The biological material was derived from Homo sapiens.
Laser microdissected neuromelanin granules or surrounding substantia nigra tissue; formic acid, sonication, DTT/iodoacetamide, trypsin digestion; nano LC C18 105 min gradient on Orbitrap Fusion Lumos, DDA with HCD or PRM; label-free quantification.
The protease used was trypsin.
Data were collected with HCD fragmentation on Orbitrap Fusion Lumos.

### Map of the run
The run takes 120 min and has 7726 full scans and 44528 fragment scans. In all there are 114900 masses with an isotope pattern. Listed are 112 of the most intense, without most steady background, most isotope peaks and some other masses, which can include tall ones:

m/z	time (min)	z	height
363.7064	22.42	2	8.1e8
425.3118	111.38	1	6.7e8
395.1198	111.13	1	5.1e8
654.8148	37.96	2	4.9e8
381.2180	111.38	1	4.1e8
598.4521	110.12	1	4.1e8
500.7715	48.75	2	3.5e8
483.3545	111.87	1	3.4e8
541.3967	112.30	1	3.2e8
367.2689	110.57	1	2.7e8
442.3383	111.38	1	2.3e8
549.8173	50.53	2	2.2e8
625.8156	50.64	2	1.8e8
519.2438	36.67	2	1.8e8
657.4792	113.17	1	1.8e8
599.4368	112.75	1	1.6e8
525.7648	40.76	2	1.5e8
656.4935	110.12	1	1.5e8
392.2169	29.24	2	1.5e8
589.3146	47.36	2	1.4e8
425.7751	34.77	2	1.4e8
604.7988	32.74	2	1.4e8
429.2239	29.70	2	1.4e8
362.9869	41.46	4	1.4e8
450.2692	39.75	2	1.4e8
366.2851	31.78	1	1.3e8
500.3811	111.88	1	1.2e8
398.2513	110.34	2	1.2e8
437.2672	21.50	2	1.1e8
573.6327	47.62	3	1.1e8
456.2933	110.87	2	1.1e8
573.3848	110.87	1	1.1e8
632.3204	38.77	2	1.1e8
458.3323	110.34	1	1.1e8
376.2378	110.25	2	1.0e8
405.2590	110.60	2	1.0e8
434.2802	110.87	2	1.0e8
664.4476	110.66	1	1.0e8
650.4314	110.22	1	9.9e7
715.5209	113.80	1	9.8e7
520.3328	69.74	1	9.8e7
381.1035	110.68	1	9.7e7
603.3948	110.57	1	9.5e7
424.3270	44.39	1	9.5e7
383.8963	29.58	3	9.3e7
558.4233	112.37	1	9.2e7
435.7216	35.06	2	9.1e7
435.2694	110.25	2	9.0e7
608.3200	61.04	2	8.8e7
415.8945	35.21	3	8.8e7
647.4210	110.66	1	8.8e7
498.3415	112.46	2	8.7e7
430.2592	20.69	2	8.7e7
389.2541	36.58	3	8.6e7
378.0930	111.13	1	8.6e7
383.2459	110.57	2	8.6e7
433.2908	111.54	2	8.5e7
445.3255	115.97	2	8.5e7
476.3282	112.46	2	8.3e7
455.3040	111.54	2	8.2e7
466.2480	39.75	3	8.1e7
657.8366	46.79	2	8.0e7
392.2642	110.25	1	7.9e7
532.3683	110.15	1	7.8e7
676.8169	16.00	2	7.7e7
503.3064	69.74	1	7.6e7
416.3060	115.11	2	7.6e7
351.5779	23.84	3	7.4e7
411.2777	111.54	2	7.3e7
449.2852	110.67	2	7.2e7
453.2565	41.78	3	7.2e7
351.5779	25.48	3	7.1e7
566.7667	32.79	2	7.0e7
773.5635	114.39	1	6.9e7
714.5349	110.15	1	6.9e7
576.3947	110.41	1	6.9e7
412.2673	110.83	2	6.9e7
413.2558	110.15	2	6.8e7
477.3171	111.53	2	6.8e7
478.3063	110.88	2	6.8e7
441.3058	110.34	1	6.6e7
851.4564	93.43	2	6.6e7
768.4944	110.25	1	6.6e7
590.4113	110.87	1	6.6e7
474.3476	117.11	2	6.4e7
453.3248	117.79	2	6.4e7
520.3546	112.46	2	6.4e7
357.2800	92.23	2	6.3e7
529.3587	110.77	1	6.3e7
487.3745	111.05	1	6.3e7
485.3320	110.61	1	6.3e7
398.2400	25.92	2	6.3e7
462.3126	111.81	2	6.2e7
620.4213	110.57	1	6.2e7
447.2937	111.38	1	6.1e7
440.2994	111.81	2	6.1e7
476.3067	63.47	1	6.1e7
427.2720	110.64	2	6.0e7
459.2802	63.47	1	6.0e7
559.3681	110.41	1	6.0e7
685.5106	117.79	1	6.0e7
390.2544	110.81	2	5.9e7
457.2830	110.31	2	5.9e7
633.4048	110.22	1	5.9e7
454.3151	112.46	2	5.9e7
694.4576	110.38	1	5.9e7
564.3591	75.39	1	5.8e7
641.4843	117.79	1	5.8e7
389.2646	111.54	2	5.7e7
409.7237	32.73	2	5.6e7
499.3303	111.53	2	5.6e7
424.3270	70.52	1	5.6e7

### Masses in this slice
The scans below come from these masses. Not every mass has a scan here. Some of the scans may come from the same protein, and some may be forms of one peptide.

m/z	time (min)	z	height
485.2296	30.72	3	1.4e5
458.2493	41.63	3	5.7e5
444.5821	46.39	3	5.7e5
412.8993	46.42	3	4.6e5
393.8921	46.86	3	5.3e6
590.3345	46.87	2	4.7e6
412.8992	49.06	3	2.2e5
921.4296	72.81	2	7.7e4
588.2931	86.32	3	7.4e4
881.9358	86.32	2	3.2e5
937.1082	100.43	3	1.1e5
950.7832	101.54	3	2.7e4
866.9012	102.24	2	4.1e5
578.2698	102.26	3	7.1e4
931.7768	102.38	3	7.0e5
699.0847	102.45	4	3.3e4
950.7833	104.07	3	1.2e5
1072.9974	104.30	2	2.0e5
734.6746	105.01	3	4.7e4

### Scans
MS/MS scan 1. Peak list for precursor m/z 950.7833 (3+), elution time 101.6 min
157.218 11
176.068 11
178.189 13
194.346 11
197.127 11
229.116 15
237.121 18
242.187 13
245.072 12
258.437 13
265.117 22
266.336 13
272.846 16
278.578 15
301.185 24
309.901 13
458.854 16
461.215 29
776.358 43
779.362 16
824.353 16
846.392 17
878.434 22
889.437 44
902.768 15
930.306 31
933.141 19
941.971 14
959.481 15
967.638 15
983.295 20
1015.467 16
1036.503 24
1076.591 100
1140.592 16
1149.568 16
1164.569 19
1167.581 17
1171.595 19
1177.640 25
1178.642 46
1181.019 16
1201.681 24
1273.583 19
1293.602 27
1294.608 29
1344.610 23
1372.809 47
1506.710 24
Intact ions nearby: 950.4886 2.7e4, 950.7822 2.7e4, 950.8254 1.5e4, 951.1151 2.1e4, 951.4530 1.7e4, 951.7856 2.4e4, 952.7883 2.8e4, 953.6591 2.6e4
Sequence: none found

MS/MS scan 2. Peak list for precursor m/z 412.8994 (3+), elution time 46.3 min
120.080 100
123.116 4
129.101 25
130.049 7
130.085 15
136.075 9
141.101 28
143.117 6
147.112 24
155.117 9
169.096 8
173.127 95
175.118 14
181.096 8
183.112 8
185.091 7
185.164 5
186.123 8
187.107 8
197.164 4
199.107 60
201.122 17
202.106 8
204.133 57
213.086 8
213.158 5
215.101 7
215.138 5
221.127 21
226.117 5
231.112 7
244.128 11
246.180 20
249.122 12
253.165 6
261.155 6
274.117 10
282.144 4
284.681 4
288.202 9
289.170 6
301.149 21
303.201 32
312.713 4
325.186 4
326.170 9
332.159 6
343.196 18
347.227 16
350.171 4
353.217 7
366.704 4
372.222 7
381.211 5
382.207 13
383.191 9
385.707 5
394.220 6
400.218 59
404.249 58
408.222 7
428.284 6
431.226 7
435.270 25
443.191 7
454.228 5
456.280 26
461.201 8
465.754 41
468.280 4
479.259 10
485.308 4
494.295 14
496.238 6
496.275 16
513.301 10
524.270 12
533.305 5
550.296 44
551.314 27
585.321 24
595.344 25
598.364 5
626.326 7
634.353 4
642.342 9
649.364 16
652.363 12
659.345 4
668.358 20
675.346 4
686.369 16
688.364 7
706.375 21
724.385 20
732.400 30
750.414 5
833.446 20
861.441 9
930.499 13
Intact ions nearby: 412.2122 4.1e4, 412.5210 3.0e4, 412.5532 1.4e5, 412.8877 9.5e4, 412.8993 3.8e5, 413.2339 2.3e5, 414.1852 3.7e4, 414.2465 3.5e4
Sequence: (cam)-KDVLETFTVK (65%)
Source protein: CD9 antigen (CD9, P21926), if the peptide is right
Peak annotations: 147.112 is y1, 246.180 is y2, 347.227 is y3, 494.295 is y4, 595.344 is y5, 724.385 is y6, 186.123 is b1, 301.149 is b2, 400.218 is b3, 513.301 is b4, 642.342 is b5, 129.101 is y1-H2O, 130.085 is y1-NH3, 289.170 is y5-H2O^2, 706.375 is y6-H2O, 382.207 is b3-H2O, 383.191 is b3-NH3, 496.275 is b4-NH3, 372.222 is a3, 485.308 is a4, 332.159 is int TFT-H2O, 350.171 is int TFT, 120.080 is imm F

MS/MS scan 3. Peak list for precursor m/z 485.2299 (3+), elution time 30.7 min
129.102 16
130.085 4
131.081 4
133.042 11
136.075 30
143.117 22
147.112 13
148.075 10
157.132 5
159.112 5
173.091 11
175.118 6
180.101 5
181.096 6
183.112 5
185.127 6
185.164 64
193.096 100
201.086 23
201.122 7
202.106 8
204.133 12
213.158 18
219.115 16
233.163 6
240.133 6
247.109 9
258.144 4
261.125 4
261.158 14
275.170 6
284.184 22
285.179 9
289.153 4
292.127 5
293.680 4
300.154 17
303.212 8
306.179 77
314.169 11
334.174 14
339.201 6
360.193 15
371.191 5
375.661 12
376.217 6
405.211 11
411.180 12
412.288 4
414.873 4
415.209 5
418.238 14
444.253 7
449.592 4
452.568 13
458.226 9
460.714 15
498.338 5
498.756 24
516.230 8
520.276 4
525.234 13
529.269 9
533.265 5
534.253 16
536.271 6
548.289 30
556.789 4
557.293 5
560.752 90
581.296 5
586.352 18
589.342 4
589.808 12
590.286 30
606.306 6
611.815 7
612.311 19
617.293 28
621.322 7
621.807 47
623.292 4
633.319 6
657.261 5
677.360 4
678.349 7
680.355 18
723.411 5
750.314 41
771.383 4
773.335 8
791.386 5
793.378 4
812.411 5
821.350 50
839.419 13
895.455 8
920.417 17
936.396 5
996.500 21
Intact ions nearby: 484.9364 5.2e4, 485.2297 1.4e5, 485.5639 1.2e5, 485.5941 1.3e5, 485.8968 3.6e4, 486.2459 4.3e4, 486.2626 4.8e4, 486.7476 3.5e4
Sequence: (cam)-YLAEVAC(cam)GDDRK (85%)
Source protein: 14-3-3 protein theta (YWHAQ, P27348)
Peak annotations: 147.112 is y1, 303.212 is y2, 418.238 is y3, 533.265 is y4, 590.286 is y5, 750.314 is y6, 375.661 is y6^2, 821.350 is y7, 411.180 is y7^2, 920.417 is y8, 460.714 is y8^2, 525.234 is y9^2, 560.752 is y10^2, 617.293 is y11^2, 334.174 is b2, 405.211 is b3, 534.253 is b4, 633.319 is b5, 129.102 is y1-H2O, 130.085 is y1-NH3, 516.230 is y9-H2O^2, 193.096 is a1, 306.179 is a2, 157.132 is int LA-CO, 173.091 is int AE-CO, 185.127 is int LA, 201.086 is int AE, 300.154 is int AEV, 314.169 is int LAE, 371.191 is int AEVA, 133.042 is imm C(cam), 136.075 is imm Y

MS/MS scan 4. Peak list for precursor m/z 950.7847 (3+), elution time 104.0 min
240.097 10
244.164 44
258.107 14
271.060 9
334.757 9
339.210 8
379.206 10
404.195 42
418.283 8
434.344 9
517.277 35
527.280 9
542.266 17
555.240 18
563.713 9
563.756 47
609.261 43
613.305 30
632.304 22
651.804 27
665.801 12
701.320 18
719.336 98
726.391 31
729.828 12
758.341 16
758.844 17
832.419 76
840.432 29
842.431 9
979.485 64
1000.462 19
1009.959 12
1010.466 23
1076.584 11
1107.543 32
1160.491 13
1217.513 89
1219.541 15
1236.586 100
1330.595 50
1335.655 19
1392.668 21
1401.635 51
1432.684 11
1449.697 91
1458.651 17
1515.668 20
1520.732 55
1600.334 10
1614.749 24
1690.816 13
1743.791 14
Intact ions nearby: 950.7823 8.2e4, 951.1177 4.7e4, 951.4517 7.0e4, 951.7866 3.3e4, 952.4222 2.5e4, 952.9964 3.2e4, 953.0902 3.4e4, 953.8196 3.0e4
Sequence: AIH(cam)YALNC(cam)C(cam)GLAGGVEQFISDIC(cam)PK (60%)
Source protein: CD9 antigen (CD9, P21926), if the peptide is right
Peak annotations: 244.164 is y2, 404.195 is y3, 517.277 is y4, 632.304 is y5, 719.336 is y6, 832.419 is y7, 979.485 is y8, 1107.543 is y9, 1236.586 is y10, 1335.655 is y11, 1392.668 is y12, 1449.697 is y13, 1520.732 is y14, 379.206 is b3, 542.266 is b4, 613.305 is b5, 726.391 is b6, 840.432 is b7, 1000.462 is b8, 1160.491 is b9, 1217.513 is b10, 609.261 is b10^2, 1330.595 is b11, 665.801 is b11^2, 1401.635 is b12, 701.320 is b12^2, 1458.651 is b13, 729.828 is b13^2, 1515.668 is b14, 758.341 is b14^2, 1614.749 is b15, 1743.791 is b16, 1009.959 is b18^2, 240.097 is int EQ-H2O, 258.107 is int EQ, 758.844 is b14^2 13C, 1010.466 is b18^2 13C

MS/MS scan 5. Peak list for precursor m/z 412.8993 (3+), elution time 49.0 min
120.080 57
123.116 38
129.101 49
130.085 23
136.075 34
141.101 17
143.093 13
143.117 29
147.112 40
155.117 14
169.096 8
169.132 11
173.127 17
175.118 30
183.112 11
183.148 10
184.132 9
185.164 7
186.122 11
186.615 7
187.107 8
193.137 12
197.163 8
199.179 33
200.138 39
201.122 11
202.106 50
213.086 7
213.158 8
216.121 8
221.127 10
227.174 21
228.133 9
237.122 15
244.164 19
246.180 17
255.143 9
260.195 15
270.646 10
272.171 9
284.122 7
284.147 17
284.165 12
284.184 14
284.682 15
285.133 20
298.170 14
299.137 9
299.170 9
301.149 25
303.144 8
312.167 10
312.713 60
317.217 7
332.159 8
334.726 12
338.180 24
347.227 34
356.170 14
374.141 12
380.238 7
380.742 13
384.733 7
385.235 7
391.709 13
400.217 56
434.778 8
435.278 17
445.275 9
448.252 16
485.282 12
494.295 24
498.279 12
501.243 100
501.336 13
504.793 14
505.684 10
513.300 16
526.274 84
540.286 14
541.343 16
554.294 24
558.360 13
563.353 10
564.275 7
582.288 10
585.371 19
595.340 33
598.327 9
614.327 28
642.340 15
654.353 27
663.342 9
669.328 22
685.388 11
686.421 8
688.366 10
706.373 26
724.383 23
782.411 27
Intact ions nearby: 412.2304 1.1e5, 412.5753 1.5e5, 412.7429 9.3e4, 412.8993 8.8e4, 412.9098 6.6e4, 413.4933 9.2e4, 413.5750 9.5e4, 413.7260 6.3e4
Sequence: (cam)-KDVLETFTVK (80%); else K(cam)DVLETFTVK (10%)
Same sequence; the site is what is uncertain.
Source protein: CD9 antigen (CD9, P21926)
Peak annotations under the best match: 147.112 is y1, 246.180 is y2, 347.227 is y3, 494.295 is y4, 595.340 is y5, 298.170 is y5^2, 724.383 is y6, 186.122 is b1, 301.149 is b2, 400.217 is b3, 513.300 is b4, 642.340 is b5, 129.101 is y1-H2O, 130.085 is y1-NH3, 706.373 is y6-H2O, 284.122 is b2-NH3, 120.080 is imm F

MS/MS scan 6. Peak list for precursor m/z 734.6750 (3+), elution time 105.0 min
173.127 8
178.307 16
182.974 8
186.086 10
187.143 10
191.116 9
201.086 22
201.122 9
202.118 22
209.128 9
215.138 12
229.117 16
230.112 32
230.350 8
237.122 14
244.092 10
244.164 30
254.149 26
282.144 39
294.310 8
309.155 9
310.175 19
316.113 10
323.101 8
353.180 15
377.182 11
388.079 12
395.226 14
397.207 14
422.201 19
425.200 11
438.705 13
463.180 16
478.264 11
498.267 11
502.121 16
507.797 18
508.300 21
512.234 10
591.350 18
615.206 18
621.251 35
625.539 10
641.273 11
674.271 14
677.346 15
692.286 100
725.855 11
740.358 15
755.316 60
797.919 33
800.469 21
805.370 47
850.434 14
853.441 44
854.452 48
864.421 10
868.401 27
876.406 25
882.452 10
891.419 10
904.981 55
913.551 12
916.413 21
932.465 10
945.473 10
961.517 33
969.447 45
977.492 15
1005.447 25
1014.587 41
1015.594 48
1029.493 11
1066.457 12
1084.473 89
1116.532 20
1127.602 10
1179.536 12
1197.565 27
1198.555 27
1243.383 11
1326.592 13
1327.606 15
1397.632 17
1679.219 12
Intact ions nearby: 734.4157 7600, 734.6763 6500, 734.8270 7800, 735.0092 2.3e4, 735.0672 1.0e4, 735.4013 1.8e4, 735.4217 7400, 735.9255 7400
Sequence: (cam)-TAFDEAIAELDTLNEDSYK (65%)
Source protein: 14-3-3 protein theta (YWHAQ, P27348), if the peptide is right
Peak annotations: 310.175 is y2, 397.207 is y3, 512.234 is y4, 641.273 is y5, 755.316 is y6, 868.401 is y7, 969.447 is y8, 1084.473 is y9, 1197.565 is y10, 1326.592 is y11, 1397.632 is y12, 230.112 is b2, 377.182 is b3, 621.251 is b5, 692.286 is b6, 805.370 is b7, 876.406 is b8, 1005.447 is b9, 1066.457 is y9-H2O, 674.271 is b6-H2O, 202.118 is a2, 316.113 is int DEA, 463.180 is int AFDE, 1327.606 is y11 13C

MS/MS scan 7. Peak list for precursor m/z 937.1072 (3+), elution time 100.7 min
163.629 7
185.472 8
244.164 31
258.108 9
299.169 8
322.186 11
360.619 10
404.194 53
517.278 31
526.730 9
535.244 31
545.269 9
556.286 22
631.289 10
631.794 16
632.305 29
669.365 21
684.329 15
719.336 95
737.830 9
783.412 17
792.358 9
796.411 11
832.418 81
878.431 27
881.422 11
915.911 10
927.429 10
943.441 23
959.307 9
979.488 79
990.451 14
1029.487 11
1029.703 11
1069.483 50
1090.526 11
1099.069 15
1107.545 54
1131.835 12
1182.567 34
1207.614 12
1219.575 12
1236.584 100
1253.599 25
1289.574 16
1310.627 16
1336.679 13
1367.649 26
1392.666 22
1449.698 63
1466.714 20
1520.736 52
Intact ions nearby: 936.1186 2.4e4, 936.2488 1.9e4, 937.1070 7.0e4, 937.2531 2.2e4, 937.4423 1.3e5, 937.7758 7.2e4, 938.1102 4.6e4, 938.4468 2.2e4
Sequence: unknown

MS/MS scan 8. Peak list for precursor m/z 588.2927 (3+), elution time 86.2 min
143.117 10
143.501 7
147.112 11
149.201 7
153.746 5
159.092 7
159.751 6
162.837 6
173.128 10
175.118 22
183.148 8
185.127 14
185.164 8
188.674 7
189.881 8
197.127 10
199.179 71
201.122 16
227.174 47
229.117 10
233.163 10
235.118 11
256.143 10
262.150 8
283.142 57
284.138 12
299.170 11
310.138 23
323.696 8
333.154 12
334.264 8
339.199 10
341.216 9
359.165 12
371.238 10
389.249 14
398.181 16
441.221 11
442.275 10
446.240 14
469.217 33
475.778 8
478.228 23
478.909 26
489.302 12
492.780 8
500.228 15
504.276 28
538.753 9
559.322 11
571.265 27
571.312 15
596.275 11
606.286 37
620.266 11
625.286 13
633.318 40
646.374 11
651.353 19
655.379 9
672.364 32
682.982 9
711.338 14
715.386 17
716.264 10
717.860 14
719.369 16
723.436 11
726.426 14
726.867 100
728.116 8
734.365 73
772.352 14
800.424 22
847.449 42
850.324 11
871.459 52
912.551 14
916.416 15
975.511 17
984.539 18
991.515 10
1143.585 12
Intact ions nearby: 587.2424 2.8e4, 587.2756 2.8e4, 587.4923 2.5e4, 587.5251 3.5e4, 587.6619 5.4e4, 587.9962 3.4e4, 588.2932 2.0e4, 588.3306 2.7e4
Sequence: FYPPDPAQLTEDITR (99%)
Source protein: Band 4.1-like protein 1 (EPB41L1, Q9H4G0) (or a close relative)
Peak annotations: 175.118 is y1, 389.249 is y3, 504.276 is y4, 633.318 is y5, 734.365 is y6, 847.449 is y7, 975.511 is y8, 1143.585 is y10, 726.867 is y13^2, 620.266 is b5, 916.416 is b8, 371.238 is y3-H2O, 717.860 is y13-H2O^2, 283.142 is a2, 310.138 is int PPD, 478.228 is int PPDPA, 606.286 is int PPDPAQ

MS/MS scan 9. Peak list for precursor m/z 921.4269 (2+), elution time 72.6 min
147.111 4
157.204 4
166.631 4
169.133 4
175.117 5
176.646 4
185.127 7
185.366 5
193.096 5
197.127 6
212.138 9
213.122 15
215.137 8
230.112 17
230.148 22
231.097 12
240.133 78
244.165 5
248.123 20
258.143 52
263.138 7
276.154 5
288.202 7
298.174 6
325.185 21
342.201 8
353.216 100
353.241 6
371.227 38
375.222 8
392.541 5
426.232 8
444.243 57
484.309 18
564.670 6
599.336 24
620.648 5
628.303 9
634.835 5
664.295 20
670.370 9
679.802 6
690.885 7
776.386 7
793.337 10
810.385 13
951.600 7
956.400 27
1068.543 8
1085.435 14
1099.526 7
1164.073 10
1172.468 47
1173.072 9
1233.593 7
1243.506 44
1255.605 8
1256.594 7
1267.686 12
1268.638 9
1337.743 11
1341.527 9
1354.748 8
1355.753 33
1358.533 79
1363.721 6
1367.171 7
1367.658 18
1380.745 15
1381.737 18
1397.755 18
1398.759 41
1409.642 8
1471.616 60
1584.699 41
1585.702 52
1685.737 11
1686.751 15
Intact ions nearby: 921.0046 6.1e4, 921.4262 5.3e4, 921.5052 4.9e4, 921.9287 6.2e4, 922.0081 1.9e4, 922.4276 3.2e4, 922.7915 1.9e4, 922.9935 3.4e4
Sequence: (cam)-VTLLDASEYEC(cam)EVEK (85%)
Source protein: Band 4.1-like protein 1 (EPB41L1, Q9H4G0)
Peak annotations: 147.111 is y1, 276.154 is y2, 375.222 is y3, 664.295 is y5, 793.337 is y6, 956.400 is y7, 1085.435 is y8, 1172.468 is y9, 1243.506 is y10, 1358.533 is y11, 1471.616 is y12, 1584.699 is y13, 1685.737 is y14, 258.143 is b2, 371.227 is b3, 484.309 is b4, 599.336 is b5, 670.370 is b6, 240.133 is b2-H2O, 353.216 is b3-H2O, 230.148 is a2, 197.127 is int TL-H2O, 215.137 is int TL, 342.201 is int LLD, 1585.702 is y13 13C, 1686.751 is y14 13C

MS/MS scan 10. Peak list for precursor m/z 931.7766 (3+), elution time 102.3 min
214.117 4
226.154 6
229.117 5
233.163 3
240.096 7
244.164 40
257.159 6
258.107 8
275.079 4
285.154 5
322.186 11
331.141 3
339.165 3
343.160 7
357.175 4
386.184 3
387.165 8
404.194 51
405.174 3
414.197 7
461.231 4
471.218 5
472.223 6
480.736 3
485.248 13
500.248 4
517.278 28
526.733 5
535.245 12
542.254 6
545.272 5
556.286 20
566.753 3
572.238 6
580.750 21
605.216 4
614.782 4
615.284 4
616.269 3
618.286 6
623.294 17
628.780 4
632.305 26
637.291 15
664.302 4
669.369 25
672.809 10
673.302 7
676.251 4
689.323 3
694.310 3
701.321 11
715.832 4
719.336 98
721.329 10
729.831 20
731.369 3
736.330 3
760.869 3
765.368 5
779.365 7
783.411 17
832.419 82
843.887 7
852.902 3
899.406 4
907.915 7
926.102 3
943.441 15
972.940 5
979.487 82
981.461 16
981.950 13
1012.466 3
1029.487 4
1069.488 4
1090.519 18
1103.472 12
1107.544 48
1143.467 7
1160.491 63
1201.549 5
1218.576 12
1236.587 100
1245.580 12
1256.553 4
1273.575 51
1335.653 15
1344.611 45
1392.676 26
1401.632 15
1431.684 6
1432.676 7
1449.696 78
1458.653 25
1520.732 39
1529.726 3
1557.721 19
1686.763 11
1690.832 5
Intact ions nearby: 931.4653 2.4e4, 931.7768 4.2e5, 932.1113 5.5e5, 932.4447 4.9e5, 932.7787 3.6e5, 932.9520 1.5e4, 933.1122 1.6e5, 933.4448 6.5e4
Sequence: AIHYALNC(cam)C(cam)GLAGGVEQFISDIC(cam)PK (99%)
Source protein: CD9 antigen (CD9, P21926)
Peak annotations: 244.164 is y2, 404.194 is y3, 517.278 is y4, 632.305 is y5, 719.336 is y6, 832.419 is y7, 979.487 is y8, 1107.544 is y9, 1236.587 is y10, 1335.653 is y11, 1392.676 is y12, 1449.696 is y13, 1520.732 is y14, 760.869 is y14^2, 1690.832 is y16, 322.186 is b3, 485.248 is b4, 556.286 is b5, 669.369 is b6, 783.411 is b7, 943.441 is b8, 472.223 is b8^2, 1103.472 is b9, 1160.491 is b10, 580.750 is b10^2, 1273.575 is b11, 637.291 is b11^2, 1344.611 is b12, 672.809 is b12^2, 1401.632 is b13, 701.321 is b13^2, 1458.653 is b14, 729.831 is b14^2, 1557.721 is b15, 779.365 is b15^2, 1686.763 is b16, 843.887 is b16^2, 907.915 is b17^2, 226.154 is y2-H2O, 386.184 is y3-H2O, 387.165 is y3-NH3, 500.248 is y4-NH3, 615.284 is y5-NH3, 1090.519 is y9-NH3, 545.272 is y9-H2O^2, 1218.576 is y10-H2O, 1431.684 is y13-H2O, 1432.676 is y13-NH3, 1143.467 is b10-NH3, 572.238 is b10-NH3^2, 1256.553 is b11-NH3, 628.780 is b11-NH3^2, 664.302 is b12-NH3^2, 899.406 is b17-NH3^2, 972.940 is b18-NH3^2, 1245.580 is a11, 1529.726 is a15, 926.102 is prec-NH3^3, 214.117 is int GGV, 229.117 is int VE, 240.096 is int EQ-H2O, 258.107 is int EQ, 275.079 is int NC(cam), 285.154 is int AGGV, 331.141 is int C(cam)GL, 339.165 is int VEQ-H2O, 343.160 is int GGVE, 357.175 is int VEQ, 405.174 is int EQF, 414.197 is int GVEQ

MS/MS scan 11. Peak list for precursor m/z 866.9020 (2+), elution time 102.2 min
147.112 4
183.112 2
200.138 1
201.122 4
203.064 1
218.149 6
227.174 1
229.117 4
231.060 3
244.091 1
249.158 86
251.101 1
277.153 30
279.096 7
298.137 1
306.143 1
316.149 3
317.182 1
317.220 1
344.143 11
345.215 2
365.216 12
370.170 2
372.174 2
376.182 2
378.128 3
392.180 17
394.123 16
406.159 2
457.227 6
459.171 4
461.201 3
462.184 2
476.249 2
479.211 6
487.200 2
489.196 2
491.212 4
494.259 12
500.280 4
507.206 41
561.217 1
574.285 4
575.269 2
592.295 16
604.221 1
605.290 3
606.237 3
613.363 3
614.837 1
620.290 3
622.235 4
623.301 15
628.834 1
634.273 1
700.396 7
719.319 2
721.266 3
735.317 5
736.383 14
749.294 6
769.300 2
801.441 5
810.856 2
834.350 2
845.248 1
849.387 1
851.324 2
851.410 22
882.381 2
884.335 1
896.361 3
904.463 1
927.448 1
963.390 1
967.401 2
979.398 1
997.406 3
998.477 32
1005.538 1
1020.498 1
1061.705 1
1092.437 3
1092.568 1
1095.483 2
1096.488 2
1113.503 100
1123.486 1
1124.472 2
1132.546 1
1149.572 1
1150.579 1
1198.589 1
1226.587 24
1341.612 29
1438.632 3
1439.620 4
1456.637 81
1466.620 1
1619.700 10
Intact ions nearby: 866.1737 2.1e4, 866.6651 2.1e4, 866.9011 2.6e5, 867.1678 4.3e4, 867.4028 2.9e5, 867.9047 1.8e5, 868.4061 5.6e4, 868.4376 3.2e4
Sequence: LYDDIDFDIEEFAK (99%)
Source protein: Cytosolic non-specific dipeptidase (CNDP2, Q96KP4)
Peak annotations: 147.112 is y1, 218.149 is y2, 365.216 is y3, 494.259 is y4, 623.301 is y5, 736.383 is y6, 851.410 is y7, 998.477 is y8, 1113.503 is y9, 1226.587 is y10, 1341.612 is y11, 1456.637 is y12, 1619.700 is y13, 277.153 is b2, 392.180 is b3, 507.206 is b4, 620.290 is b5, 735.317 is b6, 882.381 is b7, 997.406 is b8, 200.138 is y2-H2O, 201.122 is y2-NH3, 476.249 is y4-H2O, 605.290 is y5-H2O, 1095.483 is y9-H2O, 1438.632 is y12-H2O, 1439.620 is y12-NH3, 489.196 is b4-H2O, 979.398 is b8-H2O, 249.158 is a2, 479.211 is a4, 592.295 is a5, 203.064 is int DD-CO, 229.117 is int DI, 231.060 is int DD, 251.101 is int YD-CO, 279.096 is int YD, 344.143 is int DDI, 372.174 is int IEE, 376.182 is int IDF, 378.128 is int DFD, 394.123 is int YDD, 406.159 is int EEF, 459.171 is int DDID, 487.200 is int DIEE, 491.212 is int DIDF, 1096.488 is y9-H2O 13C

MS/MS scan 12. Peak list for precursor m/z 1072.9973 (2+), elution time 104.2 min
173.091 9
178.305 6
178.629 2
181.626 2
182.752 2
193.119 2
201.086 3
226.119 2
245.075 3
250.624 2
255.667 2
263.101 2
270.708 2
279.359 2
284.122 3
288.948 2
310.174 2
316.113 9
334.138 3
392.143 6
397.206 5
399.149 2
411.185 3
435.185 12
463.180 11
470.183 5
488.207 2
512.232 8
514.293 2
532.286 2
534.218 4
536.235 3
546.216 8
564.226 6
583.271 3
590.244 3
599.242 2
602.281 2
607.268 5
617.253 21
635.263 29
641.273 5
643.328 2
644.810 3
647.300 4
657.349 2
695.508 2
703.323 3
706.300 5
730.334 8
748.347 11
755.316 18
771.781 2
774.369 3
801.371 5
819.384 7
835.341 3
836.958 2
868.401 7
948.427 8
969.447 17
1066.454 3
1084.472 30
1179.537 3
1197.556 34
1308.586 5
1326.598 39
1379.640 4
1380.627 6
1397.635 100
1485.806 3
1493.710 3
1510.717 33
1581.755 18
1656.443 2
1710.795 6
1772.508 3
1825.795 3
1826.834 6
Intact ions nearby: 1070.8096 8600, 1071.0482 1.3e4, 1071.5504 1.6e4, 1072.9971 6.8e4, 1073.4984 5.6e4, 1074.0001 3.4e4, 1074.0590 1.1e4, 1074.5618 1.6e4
Sequence: TAFDEAIAELDTLNEDSYK (99%)
Source protein: 14-3-3 protein theta (YWHAQ, P27348)
Peak annotations: 310.174 is y2, 397.206 is y3, 512.232 is y4, 641.273 is y5, 755.316 is y6, 868.401 is y7, 969.447 is y8, 1084.472 is y9, 1197.556 is y10, 1326.598 is y11, 1397.635 is y12, 1510.717 is y13, 1581.755 is y14, 1710.795 is y15, 173.091 is b2, 435.185 is b4, 564.226 is b5, 635.263 is b6, 748.347 is b7, 819.384 is b8, 948.427 is b9, 1066.454 is y9-H2O, 1179.537 is y10-H2O, 1308.586 is y11-H2O, 546.216 is b5-H2O, 617.253 is b6-H2O, 730.334 is b7-H2O, 801.371 is b8-H2O, 536.235 is a5, 607.268 is a6, 201.086 is int EA, 245.075 is int DE, 263.101 is int FD, 316.113 is int DEA, 334.138 is int AFD, 392.143 is int FDE, 463.180 is int AFDE

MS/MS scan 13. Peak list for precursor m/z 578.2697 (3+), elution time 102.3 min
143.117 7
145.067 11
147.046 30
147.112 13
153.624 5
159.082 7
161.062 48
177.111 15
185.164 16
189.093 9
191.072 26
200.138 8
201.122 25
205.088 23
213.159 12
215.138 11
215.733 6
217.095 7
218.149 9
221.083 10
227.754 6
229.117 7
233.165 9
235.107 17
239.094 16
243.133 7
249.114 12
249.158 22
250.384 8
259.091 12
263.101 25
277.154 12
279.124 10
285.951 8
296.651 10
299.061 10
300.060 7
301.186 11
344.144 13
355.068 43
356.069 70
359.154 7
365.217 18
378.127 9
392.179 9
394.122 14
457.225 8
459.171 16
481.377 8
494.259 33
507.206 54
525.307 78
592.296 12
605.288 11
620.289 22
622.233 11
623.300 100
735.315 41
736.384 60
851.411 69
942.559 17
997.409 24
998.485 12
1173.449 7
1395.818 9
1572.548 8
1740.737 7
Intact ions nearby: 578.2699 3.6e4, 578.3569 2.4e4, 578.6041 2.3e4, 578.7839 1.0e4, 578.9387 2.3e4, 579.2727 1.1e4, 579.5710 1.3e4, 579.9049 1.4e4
The same neutral mass as scan 11, in a different charge state and at about the same time. The peaks in common include scan 11's y1, y2, y3, y4, y5, y6, y7 and y8.
Sequence: LYDDIDFDIEEFAK (99%)
Source protein: Cytosolic non-specific dipeptidase (CNDP2, Q96KP4)
Peak annotations: 147.112 is y1, 218.149 is y2, 365.217 is y3, 494.259 is y4, 623.300 is y5, 736.384 is y6, 851.411 is y7, 998.485 is y8, 277.154 is b2, 392.179 is b3, 507.206 is b4, 620.289 is b5, 735.315 is b6, 997.409 is b8, 200.138 is y2-H2O, 201.122 is y2-NH3, 605.288 is y5-H2O, 249.158 is a2, 592.296 is a5, 215.138 is int IE-CO, 229.117 is int DI, 235.107 is int DF-CO, 243.133 is int IE, 259.091 is int EE, 263.101 is int DF, 344.144 is int DDI, 378.127 is int DFD, 394.122 is int YDD, 459.171 is int DDID

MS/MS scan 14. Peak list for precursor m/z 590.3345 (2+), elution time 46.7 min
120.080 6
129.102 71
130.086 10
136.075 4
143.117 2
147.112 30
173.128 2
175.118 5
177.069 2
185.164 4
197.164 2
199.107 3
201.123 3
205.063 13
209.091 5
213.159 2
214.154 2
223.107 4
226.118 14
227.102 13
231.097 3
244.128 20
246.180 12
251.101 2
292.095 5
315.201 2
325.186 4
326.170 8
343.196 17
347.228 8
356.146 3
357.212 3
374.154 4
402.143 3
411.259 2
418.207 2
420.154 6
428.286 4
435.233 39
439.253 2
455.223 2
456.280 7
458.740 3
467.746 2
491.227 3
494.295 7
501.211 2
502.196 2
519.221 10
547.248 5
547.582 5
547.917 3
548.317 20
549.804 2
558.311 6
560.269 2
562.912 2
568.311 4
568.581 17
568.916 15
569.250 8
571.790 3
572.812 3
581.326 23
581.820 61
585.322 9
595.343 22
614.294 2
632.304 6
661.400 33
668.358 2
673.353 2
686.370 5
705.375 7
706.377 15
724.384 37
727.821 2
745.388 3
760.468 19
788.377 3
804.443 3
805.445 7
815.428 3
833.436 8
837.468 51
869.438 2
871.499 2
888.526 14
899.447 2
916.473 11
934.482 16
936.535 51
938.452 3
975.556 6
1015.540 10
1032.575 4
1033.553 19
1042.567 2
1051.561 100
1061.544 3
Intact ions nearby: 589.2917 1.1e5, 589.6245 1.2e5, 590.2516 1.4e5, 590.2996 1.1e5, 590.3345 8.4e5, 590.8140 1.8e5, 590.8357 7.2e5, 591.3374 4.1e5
Sequence: KDVLETFTVK (99%)
Source protein: CD9 antigen (CD9, P21926)
Peak annotations: 147.112 is y1, 246.180 is y2, 347.228 is y3, 494.295 is y4, 595.343 is y5, 724.384 is y6, 837.468 is y7, 936.535 is y8, 1051.561 is y9, 244.128 is b2, 343.196 is b3, 456.280 is b4, 585.322 is b5, 686.370 is b6, 833.436 is b7, 934.482 is b8, 467.746 is b8^2, 1033.553 is b9, 129.102 is y1-H2O, 130.086 is y1-NH3, 706.377 is y6-H2O, 226.118 is b2-H2O, 227.102 is b2-NH3, 325.186 is b3-H2O, 326.170 is b3-NH3, 439.253 is b4-NH3, 668.358 is b6-H2O, 815.428 is b7-H2O, 916.473 is b8-H2O, 458.740 is b8-H2O^2, 1015.540 is b9-H2O, 315.201 is a3, 428.286 is a4, 805.445 is a7, 581.326 is prec-H2O^2, 581.820 is prec-NH3^2, 173.128 is int TV-CO, 185.164 is int VL-CO, 201.123 is int TV, 213.159 is int VL, 231.097 is int ET, 120.080 is imm F

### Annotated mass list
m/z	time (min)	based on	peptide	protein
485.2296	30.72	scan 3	(cam)-YLAEVAC(cam)GDDRK	YWHAQ
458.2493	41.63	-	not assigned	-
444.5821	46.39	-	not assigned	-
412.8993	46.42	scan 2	(cam)-KDVLETFTVK (uncertain)	CD9, if the peptide is right
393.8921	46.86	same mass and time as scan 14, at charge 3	KDVLETFTVK	CD9
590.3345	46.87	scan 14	KDVLETFTVK	CD9
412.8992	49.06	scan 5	(cam)-KDVLETFTVK (site uncertain)	CD9
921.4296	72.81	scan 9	(cam)-VTLLDASEYEC(cam)EVEK	EPB41L1
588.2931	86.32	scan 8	FYPPDPAQLTEDITR	EPB41L1 (or a close relative)
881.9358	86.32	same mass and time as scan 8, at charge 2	FYPPDPAQLTEDITR	EPB41L1 (or a close relative)
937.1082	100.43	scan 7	not assigned	-
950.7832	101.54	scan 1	not assigned	-
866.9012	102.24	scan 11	LYDDIDFDIEEFAK	CNDP2
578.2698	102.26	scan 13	LYDDIDFDIEEFAK	CNDP2
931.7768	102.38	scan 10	AIHYALNC(cam)C(cam)GLAGGVEQFISDIC(cam)PK	CD9
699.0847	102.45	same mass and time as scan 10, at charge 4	AIHYALNC(cam)C(cam)GLAGGVEQFISDIC(cam)PK	CD9
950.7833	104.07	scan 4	AIH(cam)YALNC(cam)C(cam)GLAGGVEQFISDIC(cam)PK (uncertain)	CD9, if the peptide is right
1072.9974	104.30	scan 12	TAFDEAIAELDTLNEDSYK	YWHAQ
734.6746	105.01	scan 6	(cam)-TAFDEAIAELDTLNEDSYK (uncertain)	YWHAQ, if the peptide is right

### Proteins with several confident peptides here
- Scans 3 and 12: 2 peptides of 14-3-3 protein theta (YWHAQ, P27348). These scans cover residues 128-139 and 194-212 of its 245 residues. Scan 6 may belong here too.
- Scans 5, 10 and 14: 2 peptides of CD9 antigen (CD9, P21926). These scans cover residues 145-179 of its 228 residues. Scans 2 and 4 may belong here too.
- Scans 8 and 9: 2 peptides of Band 4.1-like protein 1 (EPB41L1, Q9H4G0). These scans cover residues 101-115 and 175-189 of its 881 residues. 1 of the peptides could also come from a close relative.